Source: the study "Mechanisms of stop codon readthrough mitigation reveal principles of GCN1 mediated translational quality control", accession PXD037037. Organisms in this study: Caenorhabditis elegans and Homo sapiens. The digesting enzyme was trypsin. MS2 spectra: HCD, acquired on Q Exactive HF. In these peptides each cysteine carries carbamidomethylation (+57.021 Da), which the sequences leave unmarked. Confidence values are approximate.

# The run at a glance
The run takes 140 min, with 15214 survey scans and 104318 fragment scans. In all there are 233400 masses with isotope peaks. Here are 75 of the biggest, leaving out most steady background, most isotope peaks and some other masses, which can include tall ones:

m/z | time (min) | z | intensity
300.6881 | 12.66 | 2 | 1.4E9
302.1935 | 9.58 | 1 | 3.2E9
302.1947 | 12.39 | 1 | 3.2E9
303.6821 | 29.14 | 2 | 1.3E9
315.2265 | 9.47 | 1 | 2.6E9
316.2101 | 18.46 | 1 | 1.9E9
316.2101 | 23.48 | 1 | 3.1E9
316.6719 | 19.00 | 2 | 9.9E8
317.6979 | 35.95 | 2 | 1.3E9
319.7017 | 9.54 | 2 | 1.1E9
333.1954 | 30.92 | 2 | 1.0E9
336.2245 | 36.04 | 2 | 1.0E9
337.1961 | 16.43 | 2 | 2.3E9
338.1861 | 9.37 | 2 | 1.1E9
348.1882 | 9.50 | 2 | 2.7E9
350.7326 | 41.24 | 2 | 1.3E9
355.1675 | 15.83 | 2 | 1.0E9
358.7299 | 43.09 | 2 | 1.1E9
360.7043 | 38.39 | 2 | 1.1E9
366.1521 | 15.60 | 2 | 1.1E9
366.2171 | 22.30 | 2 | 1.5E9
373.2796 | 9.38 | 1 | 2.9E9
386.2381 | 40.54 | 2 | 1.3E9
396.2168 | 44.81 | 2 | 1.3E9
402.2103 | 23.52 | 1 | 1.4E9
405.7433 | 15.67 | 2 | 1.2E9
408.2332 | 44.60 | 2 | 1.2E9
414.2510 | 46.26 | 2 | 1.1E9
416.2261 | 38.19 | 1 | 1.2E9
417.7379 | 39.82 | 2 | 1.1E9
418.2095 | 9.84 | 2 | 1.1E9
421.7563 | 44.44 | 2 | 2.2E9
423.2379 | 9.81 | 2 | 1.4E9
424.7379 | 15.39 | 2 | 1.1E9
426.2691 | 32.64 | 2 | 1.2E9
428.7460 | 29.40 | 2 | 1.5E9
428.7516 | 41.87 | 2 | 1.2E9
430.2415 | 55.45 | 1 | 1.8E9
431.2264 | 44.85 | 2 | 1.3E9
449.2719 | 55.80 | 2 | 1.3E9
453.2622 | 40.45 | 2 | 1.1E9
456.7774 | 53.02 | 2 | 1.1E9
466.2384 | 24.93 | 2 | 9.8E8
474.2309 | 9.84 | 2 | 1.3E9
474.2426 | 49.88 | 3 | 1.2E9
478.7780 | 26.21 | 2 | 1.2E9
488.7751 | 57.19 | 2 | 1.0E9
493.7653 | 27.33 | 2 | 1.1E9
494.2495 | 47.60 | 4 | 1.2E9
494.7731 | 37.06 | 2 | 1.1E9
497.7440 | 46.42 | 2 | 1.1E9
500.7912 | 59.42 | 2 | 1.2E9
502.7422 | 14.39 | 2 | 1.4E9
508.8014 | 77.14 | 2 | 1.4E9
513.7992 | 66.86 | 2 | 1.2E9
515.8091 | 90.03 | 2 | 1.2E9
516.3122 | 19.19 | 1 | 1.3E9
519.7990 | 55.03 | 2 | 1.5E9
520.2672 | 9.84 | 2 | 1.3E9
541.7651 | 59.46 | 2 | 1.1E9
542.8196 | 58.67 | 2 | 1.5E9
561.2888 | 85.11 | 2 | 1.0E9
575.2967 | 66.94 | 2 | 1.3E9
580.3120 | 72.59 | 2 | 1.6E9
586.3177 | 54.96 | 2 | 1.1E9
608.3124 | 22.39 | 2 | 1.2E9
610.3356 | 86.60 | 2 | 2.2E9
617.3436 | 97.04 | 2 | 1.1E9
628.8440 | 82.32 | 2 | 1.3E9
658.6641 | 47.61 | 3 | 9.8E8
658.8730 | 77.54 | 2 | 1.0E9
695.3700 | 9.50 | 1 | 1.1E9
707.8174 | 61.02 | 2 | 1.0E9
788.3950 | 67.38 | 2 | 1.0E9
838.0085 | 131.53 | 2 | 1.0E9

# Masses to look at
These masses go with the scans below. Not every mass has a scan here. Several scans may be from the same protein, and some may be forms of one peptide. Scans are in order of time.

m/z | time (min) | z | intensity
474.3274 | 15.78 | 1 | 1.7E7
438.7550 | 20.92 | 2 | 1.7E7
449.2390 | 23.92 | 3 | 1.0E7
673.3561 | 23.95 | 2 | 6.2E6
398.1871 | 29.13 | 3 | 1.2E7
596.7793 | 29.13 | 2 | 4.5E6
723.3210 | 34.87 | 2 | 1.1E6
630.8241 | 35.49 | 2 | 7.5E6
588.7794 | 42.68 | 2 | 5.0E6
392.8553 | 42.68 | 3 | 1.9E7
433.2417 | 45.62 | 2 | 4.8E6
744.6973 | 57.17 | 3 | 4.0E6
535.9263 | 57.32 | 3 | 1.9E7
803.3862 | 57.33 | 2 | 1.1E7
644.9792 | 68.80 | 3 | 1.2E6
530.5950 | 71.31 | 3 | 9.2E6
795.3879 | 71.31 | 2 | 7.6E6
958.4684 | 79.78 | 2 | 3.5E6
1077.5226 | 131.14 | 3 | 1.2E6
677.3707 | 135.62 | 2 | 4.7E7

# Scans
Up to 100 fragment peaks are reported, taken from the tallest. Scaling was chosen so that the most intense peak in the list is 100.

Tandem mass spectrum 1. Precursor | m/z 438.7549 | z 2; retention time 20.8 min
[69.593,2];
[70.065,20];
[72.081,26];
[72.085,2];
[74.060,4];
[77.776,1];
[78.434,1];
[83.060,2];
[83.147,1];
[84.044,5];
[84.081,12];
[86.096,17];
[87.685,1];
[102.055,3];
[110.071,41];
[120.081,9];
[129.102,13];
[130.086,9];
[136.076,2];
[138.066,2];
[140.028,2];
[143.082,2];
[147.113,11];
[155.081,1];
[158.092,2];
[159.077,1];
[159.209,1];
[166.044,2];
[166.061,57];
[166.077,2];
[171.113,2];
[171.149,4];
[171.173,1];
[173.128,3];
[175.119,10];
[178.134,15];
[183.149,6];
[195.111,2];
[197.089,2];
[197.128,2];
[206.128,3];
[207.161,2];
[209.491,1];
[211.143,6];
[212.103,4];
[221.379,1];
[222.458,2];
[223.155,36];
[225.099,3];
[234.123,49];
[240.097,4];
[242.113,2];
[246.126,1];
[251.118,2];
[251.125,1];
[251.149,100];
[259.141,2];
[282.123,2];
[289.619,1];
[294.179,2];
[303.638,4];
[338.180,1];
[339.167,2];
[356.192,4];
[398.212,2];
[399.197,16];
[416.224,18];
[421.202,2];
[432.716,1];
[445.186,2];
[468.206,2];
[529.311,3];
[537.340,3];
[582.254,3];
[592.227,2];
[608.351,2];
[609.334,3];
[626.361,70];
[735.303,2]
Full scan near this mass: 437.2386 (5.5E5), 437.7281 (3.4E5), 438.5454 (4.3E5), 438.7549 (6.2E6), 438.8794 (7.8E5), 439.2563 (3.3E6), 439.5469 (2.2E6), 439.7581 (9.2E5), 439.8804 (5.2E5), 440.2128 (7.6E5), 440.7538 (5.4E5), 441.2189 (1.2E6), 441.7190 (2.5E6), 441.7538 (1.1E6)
Shortlist: {"HIPPWVK": "70%"}
Ion assignments: 251.15: b2; 626.36: y5; 110.07: imm. H; 223.16: a2; 72.08: imm. V; 70.07: imm. P; 86.10: imm. L/I; 129.10: y1-H2O; 84.08: imm. K-NH3; 147.11: y1; 130.09: y1-NH3; 183.15: internal-IP-CO; 211.14: internal-IP; 529.31: y4; 609.33: y5-NH3; 195.11: internal-PP

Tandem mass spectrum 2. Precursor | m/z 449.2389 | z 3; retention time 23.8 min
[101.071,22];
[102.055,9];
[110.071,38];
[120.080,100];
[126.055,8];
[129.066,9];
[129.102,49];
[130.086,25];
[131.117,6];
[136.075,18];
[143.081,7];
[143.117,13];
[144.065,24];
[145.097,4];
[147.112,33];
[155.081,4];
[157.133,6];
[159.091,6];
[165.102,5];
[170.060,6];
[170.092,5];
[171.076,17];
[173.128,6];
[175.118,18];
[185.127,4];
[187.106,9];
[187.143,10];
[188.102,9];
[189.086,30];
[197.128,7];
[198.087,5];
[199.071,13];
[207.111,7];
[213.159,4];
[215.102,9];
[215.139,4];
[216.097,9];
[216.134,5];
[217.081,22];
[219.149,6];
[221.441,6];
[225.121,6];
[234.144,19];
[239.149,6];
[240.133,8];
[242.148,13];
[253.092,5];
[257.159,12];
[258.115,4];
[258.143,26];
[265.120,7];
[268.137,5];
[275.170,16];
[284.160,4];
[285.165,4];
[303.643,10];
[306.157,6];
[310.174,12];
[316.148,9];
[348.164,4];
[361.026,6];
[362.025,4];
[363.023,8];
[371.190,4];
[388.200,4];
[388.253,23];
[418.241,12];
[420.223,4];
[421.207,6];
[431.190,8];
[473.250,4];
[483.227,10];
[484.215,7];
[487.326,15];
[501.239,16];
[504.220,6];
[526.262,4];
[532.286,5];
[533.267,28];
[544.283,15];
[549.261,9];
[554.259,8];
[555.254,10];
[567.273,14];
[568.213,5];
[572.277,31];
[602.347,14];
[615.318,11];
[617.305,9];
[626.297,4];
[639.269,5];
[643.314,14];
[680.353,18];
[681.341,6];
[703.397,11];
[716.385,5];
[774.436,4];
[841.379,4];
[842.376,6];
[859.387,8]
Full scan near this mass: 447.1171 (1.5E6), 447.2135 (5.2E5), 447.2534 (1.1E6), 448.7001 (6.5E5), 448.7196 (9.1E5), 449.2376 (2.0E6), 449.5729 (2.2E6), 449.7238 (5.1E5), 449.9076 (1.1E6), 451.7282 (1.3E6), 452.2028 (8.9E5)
Shortlist: {"QRESAATDVLQK": "99%"}
Ion assignments: 129.10: y1-H2O; 147.11: y1; 572.28: b5; 258.14: y2-NH3; 130.09: y1-NH3; 388.25: y3; 101.07: a1; 275.17: y2; 501.24: b4; 544.28: a5; 487.33: y4; 643.31: b6; 602.35: y5; 257.16: y2-H2O; 615.32: a6; 703.40: y6; 555.25: b5-NH3; 483.23: b4-H2O; 102.06: imm. E; 316.15: internal-TDV; 554.26: b5-H2O; 859.39: b8; 484.22: b4-NH3; 268.14: b2-NH3; 285.17: b2; 841.38: b8-H2O; 774.44: y7; 626.30: b6-NH3

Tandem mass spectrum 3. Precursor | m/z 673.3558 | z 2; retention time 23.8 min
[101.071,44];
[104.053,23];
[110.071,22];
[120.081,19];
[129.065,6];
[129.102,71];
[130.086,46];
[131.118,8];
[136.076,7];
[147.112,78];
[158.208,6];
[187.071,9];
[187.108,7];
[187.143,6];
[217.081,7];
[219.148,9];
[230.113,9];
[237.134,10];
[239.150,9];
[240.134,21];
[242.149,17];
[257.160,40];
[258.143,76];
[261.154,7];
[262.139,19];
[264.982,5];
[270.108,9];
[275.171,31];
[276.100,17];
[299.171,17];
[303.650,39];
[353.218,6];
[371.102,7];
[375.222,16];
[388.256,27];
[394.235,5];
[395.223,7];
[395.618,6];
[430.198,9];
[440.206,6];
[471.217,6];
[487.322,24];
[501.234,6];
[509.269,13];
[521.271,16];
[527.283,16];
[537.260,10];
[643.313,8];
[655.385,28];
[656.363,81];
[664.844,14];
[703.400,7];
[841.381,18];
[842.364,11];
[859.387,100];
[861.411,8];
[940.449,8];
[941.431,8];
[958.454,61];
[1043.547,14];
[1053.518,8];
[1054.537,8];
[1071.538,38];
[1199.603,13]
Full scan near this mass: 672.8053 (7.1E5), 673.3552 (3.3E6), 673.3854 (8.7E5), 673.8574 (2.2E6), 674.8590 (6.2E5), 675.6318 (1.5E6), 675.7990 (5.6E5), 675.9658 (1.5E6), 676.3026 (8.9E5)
The same neutral mass as scan 2, in a different charge state and at about the same time. The peaks in common include scan 2's b4, b6, b8, y1, y2, y3, y4 and y6.
Shortlist: {"QRESAATDVLQK": "99%"}
Ion assignments: 859.39: b8; 147.11: y1; 258.14: y2-NH3; 129.10: y1-H2O; 958.45: b9; 130.09: y1-NH3; 101.07: a1; 257.16: y2-H2O; 1071.54: b10; 275.17: y2; 388.26: y3; 487.32: y4; 841.38: b8-H2O; 242.15: internal-LQ; 664.84: parent-NH3²⁺; 1043.55: a10; 1199.60: b11; 842.36: b8-NH3; 430.20: b8²⁺; 230.11: internal-SAA; 940.45: b9-H2O; 643.31: b6; 941.43: b9-NH3; 1053.52: b10-H2O; 703.40: y6; 217.08: internal-ES; 471.22: b9-NH3²⁺; 501.23: b4

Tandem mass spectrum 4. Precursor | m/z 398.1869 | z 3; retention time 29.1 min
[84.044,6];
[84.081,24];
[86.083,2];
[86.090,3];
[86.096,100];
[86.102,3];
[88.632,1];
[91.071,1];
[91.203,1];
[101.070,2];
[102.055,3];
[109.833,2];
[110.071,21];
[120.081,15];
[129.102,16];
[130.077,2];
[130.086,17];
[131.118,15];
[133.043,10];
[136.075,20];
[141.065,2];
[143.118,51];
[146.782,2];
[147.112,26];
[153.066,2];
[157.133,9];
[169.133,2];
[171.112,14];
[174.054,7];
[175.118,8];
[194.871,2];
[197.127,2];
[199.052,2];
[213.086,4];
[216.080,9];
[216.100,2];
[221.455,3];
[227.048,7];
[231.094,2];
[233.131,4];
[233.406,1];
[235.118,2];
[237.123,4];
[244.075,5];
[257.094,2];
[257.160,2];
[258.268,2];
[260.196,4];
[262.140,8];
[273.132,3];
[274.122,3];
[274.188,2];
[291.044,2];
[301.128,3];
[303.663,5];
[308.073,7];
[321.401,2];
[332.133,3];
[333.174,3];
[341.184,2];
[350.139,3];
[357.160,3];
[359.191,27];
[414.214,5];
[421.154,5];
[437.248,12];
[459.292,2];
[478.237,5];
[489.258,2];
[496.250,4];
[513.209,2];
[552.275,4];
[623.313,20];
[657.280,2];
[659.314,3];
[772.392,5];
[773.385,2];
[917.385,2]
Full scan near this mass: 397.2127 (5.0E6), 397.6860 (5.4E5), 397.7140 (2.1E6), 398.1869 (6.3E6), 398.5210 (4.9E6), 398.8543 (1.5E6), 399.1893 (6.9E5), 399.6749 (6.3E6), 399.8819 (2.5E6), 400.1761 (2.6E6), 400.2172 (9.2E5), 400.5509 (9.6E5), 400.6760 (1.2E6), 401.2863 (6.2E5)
Shortlist: {"LCM(ox)LYHPDK": "99%"}
Ion assignments: 86.10: imm. L/I; 359.19: y3; 147.11: y1; 84.08: imm. K-NH3; 110.07: imm. H; 136.08: imm. Y; 130.09: y1-NH3; 129.10: y1-H2O; 133.04: imm. C(cam); 262.14: y2; 308.07: internal-CM(ox); 772.39: y6; 478.24: y4-H2O; 414.21: internal-LYH; 421.15: b3; 496.25: y4; 213.09: internal-PD; 273.13: internal-YH-CO; 357.16: b3-CH4SO; 659.31: y5; 301.13: internal-YH; 274.12: b2; 341.18: y3-H2O; 235.12: internal-HP; 513.21: internal-YHPD

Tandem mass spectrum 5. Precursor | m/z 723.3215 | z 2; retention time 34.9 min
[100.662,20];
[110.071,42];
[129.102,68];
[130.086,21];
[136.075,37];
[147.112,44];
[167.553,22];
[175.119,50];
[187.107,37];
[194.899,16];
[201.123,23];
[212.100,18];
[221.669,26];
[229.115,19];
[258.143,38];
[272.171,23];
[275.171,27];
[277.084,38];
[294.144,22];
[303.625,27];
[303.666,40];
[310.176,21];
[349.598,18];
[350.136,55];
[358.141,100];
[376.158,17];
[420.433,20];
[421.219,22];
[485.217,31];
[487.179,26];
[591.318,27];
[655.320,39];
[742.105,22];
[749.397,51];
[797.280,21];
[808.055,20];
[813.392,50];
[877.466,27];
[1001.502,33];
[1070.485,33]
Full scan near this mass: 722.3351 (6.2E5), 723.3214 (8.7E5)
Shortlist: {"EVM(ox)EQSAGIM(ox)YR": "99%"}
Ion assignments: 358.14: b3-H2O; 749.40: y7-CH4SO; 813.39: y7; 175.12: y1; 655.32: y5; 136.08: imm. Y; 1070.49: y9; 485.22: y3; 487.18: b4-H2O; 201.12: a2; 421.22: y3-CH4SO; 229.12: b2; 376.16: b3

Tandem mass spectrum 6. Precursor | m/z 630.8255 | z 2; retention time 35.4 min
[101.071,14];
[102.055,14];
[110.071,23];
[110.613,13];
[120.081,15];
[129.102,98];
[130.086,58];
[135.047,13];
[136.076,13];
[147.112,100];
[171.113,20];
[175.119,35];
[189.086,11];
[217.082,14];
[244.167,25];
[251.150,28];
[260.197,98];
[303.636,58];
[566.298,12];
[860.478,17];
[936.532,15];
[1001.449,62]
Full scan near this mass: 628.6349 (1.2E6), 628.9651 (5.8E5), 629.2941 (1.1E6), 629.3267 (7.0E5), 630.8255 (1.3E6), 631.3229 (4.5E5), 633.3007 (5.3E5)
Shortlist: no reliable match

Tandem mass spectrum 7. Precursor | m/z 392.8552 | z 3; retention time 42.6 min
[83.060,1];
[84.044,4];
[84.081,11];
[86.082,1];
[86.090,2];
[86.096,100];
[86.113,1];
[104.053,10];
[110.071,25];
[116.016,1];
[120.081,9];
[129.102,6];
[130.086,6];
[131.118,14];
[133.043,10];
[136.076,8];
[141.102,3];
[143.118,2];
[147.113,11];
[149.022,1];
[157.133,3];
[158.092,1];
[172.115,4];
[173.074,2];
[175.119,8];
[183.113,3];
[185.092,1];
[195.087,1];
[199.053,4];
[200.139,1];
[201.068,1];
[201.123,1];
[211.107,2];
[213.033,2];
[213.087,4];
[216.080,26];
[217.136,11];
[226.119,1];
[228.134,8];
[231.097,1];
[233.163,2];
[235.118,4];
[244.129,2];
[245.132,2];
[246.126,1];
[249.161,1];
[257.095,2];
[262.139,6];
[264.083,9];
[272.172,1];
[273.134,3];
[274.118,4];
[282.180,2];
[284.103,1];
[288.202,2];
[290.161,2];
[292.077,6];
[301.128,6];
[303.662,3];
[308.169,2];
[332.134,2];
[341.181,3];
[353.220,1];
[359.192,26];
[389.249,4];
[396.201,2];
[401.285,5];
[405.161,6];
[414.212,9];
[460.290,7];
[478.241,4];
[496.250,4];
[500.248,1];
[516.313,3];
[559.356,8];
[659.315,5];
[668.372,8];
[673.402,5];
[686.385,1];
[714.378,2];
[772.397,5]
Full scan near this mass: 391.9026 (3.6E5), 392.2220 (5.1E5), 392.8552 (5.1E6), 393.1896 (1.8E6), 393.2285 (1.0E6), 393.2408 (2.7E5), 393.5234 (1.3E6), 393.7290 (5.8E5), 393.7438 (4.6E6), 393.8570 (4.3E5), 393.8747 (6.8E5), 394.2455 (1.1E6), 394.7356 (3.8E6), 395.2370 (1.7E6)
Relative to scan 4, the neutral mass is about 16.00 Da lighter. Recurring here: that scan's b2, y1, y2, y3, y4, y5 and y6. Moved by the same mass: scan 4's b3 to 405.16.
Shortlist: {"LCMLYHPDK": "99%"}
Ion assignments: 86.10: imm. L/I; 359.19: y3; 110.07: imm. H; 217.14: internal-ML-CO; 84.08: imm. K-NH3; 147.11: y1; 104.05: imm. M; 133.04: imm. C(cam); 264.08: internal-CM-CO; 414.21: internal-LYH; 136.08: imm. Y; 301.13: internal-YH; 129.10: y1-H2O; 262.14: y2; 130.09: y1-NH3; 292.08: internal-CM; 405.16: b3; 772.40: y6; 659.32: y5; 235.12: internal-HP; 478.24: y4-H2O; 274.12: b2; 213.09: internal-PD; 496.25: y4; 341.18: y3-H2O; 273.13: internal-YH-CO; 245.13: internal-ML; 244.13: y2-H2O; 246.13: a2; 185.09: internal-PD-CO
Likely also present: LNVAITR (2+, m/z 393.74): 175.12: y1; 228.13: b2; 389.25: y3; 460.29: y4; 559.36: y5; 673.40: y6

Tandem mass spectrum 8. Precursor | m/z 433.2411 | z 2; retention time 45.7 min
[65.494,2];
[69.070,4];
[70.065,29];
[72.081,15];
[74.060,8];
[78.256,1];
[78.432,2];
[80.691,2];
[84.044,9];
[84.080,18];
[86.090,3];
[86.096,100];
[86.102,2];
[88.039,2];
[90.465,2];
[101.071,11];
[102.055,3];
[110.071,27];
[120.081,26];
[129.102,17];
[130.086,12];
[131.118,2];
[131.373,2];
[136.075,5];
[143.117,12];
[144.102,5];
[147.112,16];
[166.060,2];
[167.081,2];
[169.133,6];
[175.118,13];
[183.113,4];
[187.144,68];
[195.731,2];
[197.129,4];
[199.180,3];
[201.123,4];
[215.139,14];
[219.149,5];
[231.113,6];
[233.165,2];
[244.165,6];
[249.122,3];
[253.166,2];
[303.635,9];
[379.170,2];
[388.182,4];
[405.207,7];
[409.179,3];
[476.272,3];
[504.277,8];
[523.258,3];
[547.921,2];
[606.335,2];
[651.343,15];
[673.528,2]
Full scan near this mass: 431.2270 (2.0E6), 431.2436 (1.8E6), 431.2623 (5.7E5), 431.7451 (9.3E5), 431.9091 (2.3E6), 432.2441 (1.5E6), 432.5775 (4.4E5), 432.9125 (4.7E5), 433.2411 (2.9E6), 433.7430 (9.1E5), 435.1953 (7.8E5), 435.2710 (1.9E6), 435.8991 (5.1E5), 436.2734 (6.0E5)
Shortlist: {"TLFVTER": "95%"}
Ion assignments: 86.10: imm. L/I; 187.14: a2; 120.08: imm. F; 72.08: imm. V; 651.34: y5; 215.14: b2; 175.12: y1; 84.04: imm. E-H2O; 74.06: a1; 504.28: y4; 405.21: y3; 197.13: b2-H2O; 201.12: internal-VT; 388.18: y3-NH3; 183.11: internal-VT-H2O; 102.06: imm. E

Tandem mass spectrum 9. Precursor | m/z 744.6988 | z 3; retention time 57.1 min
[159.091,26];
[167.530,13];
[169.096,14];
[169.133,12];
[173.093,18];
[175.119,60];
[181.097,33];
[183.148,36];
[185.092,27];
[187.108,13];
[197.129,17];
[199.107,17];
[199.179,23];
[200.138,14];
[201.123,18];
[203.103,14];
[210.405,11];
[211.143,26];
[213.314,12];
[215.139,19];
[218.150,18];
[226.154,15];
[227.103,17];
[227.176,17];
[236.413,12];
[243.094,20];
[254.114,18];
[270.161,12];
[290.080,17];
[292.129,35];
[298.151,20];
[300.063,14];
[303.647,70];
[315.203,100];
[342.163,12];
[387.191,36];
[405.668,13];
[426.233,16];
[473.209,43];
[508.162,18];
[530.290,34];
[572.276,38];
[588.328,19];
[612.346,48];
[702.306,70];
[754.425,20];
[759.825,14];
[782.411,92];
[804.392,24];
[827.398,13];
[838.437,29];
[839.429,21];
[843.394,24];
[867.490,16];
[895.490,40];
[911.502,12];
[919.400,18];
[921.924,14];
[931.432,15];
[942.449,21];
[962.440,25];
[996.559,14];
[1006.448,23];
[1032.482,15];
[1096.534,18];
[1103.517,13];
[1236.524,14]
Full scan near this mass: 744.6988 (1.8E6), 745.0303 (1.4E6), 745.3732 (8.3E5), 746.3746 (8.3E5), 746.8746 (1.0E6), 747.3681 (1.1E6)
Shortlist: {"GSRGDVPILTTEDDM(ox)VSQPAK": "90%"}
Ion assignments: 315.20: y3; 782.41: b8; 473.21: b5; 895.49: b9; 572.28: b6; 530.29: y5; 843.39: b16-NH3²⁺; 1006.45: y9; 942.45: y9-CH4SO; 218.15: y2; 201.12: y2-NH3; 426.23: y4-NH3; 1236.52: y11; 200.14: y2-H2O

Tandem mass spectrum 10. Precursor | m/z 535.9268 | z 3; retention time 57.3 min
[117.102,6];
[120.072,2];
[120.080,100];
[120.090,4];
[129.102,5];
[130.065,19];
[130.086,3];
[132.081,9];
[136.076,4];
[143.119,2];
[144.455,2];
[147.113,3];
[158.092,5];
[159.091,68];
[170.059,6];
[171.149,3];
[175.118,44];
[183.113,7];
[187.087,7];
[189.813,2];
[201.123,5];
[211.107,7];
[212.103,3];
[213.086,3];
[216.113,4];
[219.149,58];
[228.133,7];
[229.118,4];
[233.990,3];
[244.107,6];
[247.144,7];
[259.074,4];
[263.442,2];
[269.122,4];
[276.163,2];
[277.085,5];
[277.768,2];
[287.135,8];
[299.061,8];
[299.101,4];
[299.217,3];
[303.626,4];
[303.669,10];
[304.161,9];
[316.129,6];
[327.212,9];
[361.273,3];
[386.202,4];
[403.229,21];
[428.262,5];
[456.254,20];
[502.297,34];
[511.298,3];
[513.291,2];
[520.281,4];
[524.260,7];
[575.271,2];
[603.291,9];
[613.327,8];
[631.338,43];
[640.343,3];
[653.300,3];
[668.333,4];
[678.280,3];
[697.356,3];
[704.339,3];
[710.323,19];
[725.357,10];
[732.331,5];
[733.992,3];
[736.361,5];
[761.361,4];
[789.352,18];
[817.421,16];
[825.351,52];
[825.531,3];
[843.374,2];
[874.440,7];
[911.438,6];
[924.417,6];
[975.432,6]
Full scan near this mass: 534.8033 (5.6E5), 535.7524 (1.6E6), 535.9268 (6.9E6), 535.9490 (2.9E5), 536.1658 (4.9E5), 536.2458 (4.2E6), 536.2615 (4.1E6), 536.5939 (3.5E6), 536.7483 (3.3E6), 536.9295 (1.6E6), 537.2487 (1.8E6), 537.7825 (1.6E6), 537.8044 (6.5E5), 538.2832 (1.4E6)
Shortlist: {"RGLEM(ox)EGWEVVER": "99%"}
Ion assignments: 159.09: imm. W; 175.12: y1; 631.34: y5; 502.30: y4; 403.23: y3; 456.25: b4; 789.35: b7; 817.42: y6; 725.36: b7-CH4SO; 603.29: b5; 327.21: b3; 304.16: y2; 287.14: y2-NH3; 613.33: y5-H2O; 211.11: internal-EV-H2O; 874.44: y7; 975.43: b8; 244.11: internal-GW; 316.13: internal-WE; 911.44: b8-CH4SO; 277.09: internal-EM(ox); 201.12: internal-EV-CO; 158.09: y1-NH3; 428.26: a4; 732.33: b6; 229.12: internal-EV; 259.07: internal-EM(ox)-H2O; 216.11: internal-GW-CO; 668.33: b6-CH4SO; 386.20: y3-NH3; 761.36: a7; 704.34: a6; 299.22: a3

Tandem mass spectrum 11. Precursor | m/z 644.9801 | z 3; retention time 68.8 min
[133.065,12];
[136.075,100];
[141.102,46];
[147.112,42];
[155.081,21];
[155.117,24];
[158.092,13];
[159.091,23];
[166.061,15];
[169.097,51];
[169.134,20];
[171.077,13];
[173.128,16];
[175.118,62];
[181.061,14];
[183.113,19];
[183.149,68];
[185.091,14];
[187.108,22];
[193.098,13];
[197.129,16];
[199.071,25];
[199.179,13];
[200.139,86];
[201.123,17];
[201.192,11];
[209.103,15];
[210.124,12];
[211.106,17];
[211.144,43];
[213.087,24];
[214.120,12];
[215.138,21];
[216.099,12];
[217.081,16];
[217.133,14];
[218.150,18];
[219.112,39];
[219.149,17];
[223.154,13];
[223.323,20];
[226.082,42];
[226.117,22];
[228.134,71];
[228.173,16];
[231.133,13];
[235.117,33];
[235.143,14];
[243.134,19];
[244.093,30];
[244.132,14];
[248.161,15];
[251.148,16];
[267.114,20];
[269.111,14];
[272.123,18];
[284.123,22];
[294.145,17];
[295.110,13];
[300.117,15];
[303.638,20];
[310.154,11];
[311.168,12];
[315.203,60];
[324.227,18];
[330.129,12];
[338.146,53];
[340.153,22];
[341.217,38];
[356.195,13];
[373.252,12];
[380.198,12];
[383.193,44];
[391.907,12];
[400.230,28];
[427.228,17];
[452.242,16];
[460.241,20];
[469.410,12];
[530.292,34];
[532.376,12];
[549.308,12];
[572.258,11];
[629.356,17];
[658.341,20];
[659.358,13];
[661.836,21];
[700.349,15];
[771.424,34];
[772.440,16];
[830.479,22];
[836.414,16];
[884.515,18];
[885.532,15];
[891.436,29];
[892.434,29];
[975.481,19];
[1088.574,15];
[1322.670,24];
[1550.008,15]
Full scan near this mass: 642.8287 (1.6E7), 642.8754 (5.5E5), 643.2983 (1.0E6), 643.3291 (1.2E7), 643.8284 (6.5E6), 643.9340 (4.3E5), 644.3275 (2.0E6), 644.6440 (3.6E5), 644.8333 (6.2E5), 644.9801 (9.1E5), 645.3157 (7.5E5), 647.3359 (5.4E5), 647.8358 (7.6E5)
Shortlist: {"GDVPILTTEDDM(ox)VSQPAK with an M+1 precursor": "85%"}
Ion assignments: 200.14: y2-H2O; 315.20: y3; 147.11: y1; 530.29: y5; 892.43: y8 isotope; 891.44: y8; 272.12: b3; 218.15: y2; 629.36: y6; 201.12: y2-NH3; 244.13: a3

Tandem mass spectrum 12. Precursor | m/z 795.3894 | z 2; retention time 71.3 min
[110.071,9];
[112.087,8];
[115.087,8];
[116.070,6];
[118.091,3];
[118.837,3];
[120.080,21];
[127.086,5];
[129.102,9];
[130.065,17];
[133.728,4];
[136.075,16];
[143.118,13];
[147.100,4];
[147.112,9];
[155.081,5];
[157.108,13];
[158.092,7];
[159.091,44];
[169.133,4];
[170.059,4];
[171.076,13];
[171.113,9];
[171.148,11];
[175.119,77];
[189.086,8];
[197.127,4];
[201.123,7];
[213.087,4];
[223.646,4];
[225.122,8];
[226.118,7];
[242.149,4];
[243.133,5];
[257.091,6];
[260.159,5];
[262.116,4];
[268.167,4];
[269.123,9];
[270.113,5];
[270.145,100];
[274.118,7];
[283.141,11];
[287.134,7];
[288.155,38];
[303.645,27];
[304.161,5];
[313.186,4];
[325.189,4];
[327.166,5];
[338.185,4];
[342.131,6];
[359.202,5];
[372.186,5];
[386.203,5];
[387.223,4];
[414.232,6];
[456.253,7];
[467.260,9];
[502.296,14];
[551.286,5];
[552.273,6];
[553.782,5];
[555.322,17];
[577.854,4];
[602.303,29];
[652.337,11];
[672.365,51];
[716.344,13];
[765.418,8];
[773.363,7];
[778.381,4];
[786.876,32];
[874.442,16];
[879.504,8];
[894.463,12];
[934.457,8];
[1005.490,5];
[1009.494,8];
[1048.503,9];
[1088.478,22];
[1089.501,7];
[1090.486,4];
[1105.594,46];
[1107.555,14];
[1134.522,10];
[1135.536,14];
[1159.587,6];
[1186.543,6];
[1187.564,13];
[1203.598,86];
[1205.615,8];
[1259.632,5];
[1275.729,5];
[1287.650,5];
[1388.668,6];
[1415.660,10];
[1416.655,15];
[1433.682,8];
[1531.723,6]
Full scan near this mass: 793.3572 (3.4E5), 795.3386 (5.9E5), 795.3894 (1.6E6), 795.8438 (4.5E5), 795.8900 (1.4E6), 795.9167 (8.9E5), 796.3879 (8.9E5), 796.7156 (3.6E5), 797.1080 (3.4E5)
Against scan 10, the neutral mass is about 15.99 Da lighter. The peaks in common include that scan's b4, y1, y2, y4 and y7. Moved by the same mass: scan 10's b6 to 716.34, b7 to 773.36.
Shortlist: {"RGLEMEGWEVVER": "99%"}
Ion assignments: 175.12: y1; 159.09: imm. W; 786.88: parent-NH3²⁺; 1088.48: b9; 874.44: y7; 1416.66: y12-NH3; 502.30: y4; 1187.56: b10; 157.11: y1-H2O; 716.34: b6; 1415.66: b12; 1134.52: y9; 1433.68: y12; 112.09: imm. R-NH3; 456.25: b4; 773.36: b7; 287.13: y2-NH3; 158.09: y1-NH3; 304.16: y2; 386.20: y3-NH3

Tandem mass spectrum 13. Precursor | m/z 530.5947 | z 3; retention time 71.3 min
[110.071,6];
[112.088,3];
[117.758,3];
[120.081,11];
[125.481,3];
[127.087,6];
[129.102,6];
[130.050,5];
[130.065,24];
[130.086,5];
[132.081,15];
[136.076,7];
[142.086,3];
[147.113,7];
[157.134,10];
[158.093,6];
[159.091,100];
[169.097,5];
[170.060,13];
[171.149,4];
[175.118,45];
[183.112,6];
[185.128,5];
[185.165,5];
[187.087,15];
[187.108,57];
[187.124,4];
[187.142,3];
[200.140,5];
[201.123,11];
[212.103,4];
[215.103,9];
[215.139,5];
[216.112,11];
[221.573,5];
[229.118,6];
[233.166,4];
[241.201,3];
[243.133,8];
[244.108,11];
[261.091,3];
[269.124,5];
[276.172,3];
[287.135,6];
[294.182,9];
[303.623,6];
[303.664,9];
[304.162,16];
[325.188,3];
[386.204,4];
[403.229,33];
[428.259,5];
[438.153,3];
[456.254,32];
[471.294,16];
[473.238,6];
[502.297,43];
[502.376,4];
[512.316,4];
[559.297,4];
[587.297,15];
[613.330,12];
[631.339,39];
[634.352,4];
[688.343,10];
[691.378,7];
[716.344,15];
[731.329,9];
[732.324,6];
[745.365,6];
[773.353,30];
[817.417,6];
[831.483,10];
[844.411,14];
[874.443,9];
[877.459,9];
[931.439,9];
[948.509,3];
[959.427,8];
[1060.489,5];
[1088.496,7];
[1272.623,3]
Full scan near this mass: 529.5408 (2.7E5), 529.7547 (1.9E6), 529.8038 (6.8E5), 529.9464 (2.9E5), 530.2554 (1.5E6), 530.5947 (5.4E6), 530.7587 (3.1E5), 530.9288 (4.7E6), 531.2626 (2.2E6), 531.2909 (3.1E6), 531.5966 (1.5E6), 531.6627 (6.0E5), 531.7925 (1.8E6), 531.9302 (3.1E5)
The same neutral mass as scan 12, in a different charge state and at about the same time. Recurring here: scan 12's b4, b6, b7, b9, y1, y2, y4 and y7.
Shortlist: {"RGLEMEGWEVVER": "99%"}
Ion assignments: 159.09: imm. W; 175.12: y1; 502.30: y4; 631.34: y5; 403.23: y3; 456.25: b4; 773.35: b7; 304.16: y2; 716.34: b6; 587.30: b5; 613.33: y5-H2O; 244.11: internal-GW; 216.11: internal-GW-CO; 201.12: internal-EV-CO; 688.34: a6; 931.44: a8; 874.44: y7; 959.43: b8; 243.13: internal-LE; 1088.50: b9; 158.09: y1-NH3; 745.37: a7; 229.12: internal-EV; 817.42: y6; 287.14: y2-NH3; 428.26: a4; 1060.49: a9; 215.14: internal-LE-CO; 559.30: a5; 386.20: y3-NH3; 112.09: imm. R-NH3; 261.09: internal-EM

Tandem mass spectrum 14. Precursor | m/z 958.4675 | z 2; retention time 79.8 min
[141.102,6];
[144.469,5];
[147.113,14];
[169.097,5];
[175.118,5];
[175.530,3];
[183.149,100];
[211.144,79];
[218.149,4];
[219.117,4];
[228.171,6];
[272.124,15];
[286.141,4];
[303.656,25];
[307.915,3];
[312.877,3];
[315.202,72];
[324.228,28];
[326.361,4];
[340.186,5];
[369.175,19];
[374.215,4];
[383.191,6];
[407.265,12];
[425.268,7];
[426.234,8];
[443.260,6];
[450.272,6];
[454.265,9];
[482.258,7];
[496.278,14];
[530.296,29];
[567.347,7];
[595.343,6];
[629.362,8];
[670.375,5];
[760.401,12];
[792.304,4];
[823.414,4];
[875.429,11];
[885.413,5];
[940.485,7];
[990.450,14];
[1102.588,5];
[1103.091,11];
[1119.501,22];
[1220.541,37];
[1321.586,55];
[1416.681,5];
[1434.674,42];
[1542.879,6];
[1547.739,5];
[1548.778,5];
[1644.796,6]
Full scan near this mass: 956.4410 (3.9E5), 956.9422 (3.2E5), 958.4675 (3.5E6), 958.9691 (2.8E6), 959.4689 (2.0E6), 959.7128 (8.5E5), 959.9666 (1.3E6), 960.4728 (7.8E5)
Relative to scan 9, this peptide measures about 316.15 Da lighter. Shared peaks include scan 9's y2, y3 and y5.
Shortlist: {"GDVPILTTEDDMVSQPAK": "99%"}
Ion assignments: 183.15: internal-PI-CO; 211.14: internal-PI; 315.20: y3; 1321.59: y12; 1434.67: y13; 1220.54: y11; 530.30: y5; 324.23: internal-PIL; 1119.50: y10; 369.18: b4; 272.12: b3; 147.11: y1; 990.45: y9; 760.40: y7; 875.43: y8; 454.27: a5; 426.23: y4-NH3; 629.36: y6; 567.35: a6; 482.26: b5; 443.26: y4; 141.10: internal-PA-CO; 595.34: b6; 1644.80: y15; 1547.74: y14; 1416.68: y13-H2O; 169.10: internal-PA; 218.15: y2

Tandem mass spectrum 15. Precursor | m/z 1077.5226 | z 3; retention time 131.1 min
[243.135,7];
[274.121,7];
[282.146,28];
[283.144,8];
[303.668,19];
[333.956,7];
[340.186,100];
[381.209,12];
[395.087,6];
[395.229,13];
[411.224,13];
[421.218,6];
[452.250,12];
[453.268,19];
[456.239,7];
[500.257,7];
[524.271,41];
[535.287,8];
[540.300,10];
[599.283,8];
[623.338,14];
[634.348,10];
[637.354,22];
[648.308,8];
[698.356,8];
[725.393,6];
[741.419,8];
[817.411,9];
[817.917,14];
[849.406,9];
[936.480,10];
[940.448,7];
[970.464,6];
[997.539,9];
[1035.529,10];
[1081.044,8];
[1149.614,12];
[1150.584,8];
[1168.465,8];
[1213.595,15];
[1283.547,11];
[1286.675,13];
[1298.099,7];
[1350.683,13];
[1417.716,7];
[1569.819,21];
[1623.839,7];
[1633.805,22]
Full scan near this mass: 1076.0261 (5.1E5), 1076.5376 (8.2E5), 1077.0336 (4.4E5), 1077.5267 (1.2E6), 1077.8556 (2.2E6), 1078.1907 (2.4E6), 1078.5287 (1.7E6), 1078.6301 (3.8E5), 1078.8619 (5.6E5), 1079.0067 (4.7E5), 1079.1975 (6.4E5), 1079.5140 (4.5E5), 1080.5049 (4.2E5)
Shortlist: {"(ac)-AAPLELSCWGGGWGLPSVHSESLVVM(ox)AYAK": "90%"}
Ion assignments: 340.19: internal-PLE; 524.27: b5; 282.15: b3; 1633.81: y15; 637.35: b6; 1569.82: y15-CH4SO; 453.27: internal-PLEL; 1213.60: y11; 817.92: y15²⁺ isotope; 1286.68: y12-CH4SO; 411.22: internal-APLE; 1350.68: y12; 395.23: b4; 1149.61: y11-CH4SO; 452.25: y4; 381.21: y3; 540.30: internal-PLELS; 817.41: y15²⁺; 997.54: y9; 599.28: y5; 535.29: y5-CH4SO; 1081.04: y21²⁺; 698.36: y6; 421.22: internal-PSVH

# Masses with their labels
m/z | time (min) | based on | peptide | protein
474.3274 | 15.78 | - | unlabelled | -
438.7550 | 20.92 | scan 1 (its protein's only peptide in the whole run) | HIPPWVK (uncertain) | DPPA5, if the peptide is right (rests on one peptide)
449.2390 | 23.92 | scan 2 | QRESAATDVLQK | DNAJC11
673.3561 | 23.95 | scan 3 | QRESAATDVLQK | DNAJC11
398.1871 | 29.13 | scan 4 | LCM(ox)LYHPDK | DNAJC11
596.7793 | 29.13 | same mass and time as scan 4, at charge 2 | LCM(ox)LYHPDK | DNAJC11
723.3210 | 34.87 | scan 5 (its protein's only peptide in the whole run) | EVM(ox)EQSAGIM(ox)YR | LYPD1 (rests on one peptide)
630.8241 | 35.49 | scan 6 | unlabelled | -
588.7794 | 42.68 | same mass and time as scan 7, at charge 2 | LCMLYHPDK | DNAJC11
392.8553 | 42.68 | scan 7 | LCMLYHPDK | DNAJC11
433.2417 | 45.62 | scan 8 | TLFVTER | SFXN5
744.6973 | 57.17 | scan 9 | GSRGDVPILTTEDDM(ox)VSQPAK | MTX3
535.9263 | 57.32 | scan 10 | RGLEM(ox)EGWEVVER | DNAJC11
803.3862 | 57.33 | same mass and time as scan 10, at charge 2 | RGLEM(ox)EGWEVVER | DNAJC11
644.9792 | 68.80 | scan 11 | GDVPILTTEDDM(ox)VSQPAK with an M+1 precursor | MTX3
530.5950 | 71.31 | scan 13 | RGLEMEGWEVVER | DNAJC11
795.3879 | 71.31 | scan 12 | RGLEMEGWEVVER | DNAJC11
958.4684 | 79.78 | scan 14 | GDVPILTTEDDMVSQPAK | MTX3
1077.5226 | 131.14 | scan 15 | (ac)-AAPLELSCWGGGWGLPSVHSESLVVM(ox)AYAK | MTX3
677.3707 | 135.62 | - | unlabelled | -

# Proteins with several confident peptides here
- Scans 2, 3, 4, 7, 10, 12 and 13: 3 peptides of DnaJ homolog subfamily C member 11 (DNAJC11, Q9NVH1, Homo sapiens). These scans cover residues 37-45, 84-96 and 423-434 of its 559 residues.
- Scans 9, 11, 14 and 15: 3 peptides of Metaxin-3 (MTX3, Q5HYI7, Homo sapiens). These scans cover residues 2-31 and 48-68 of its 312 residues.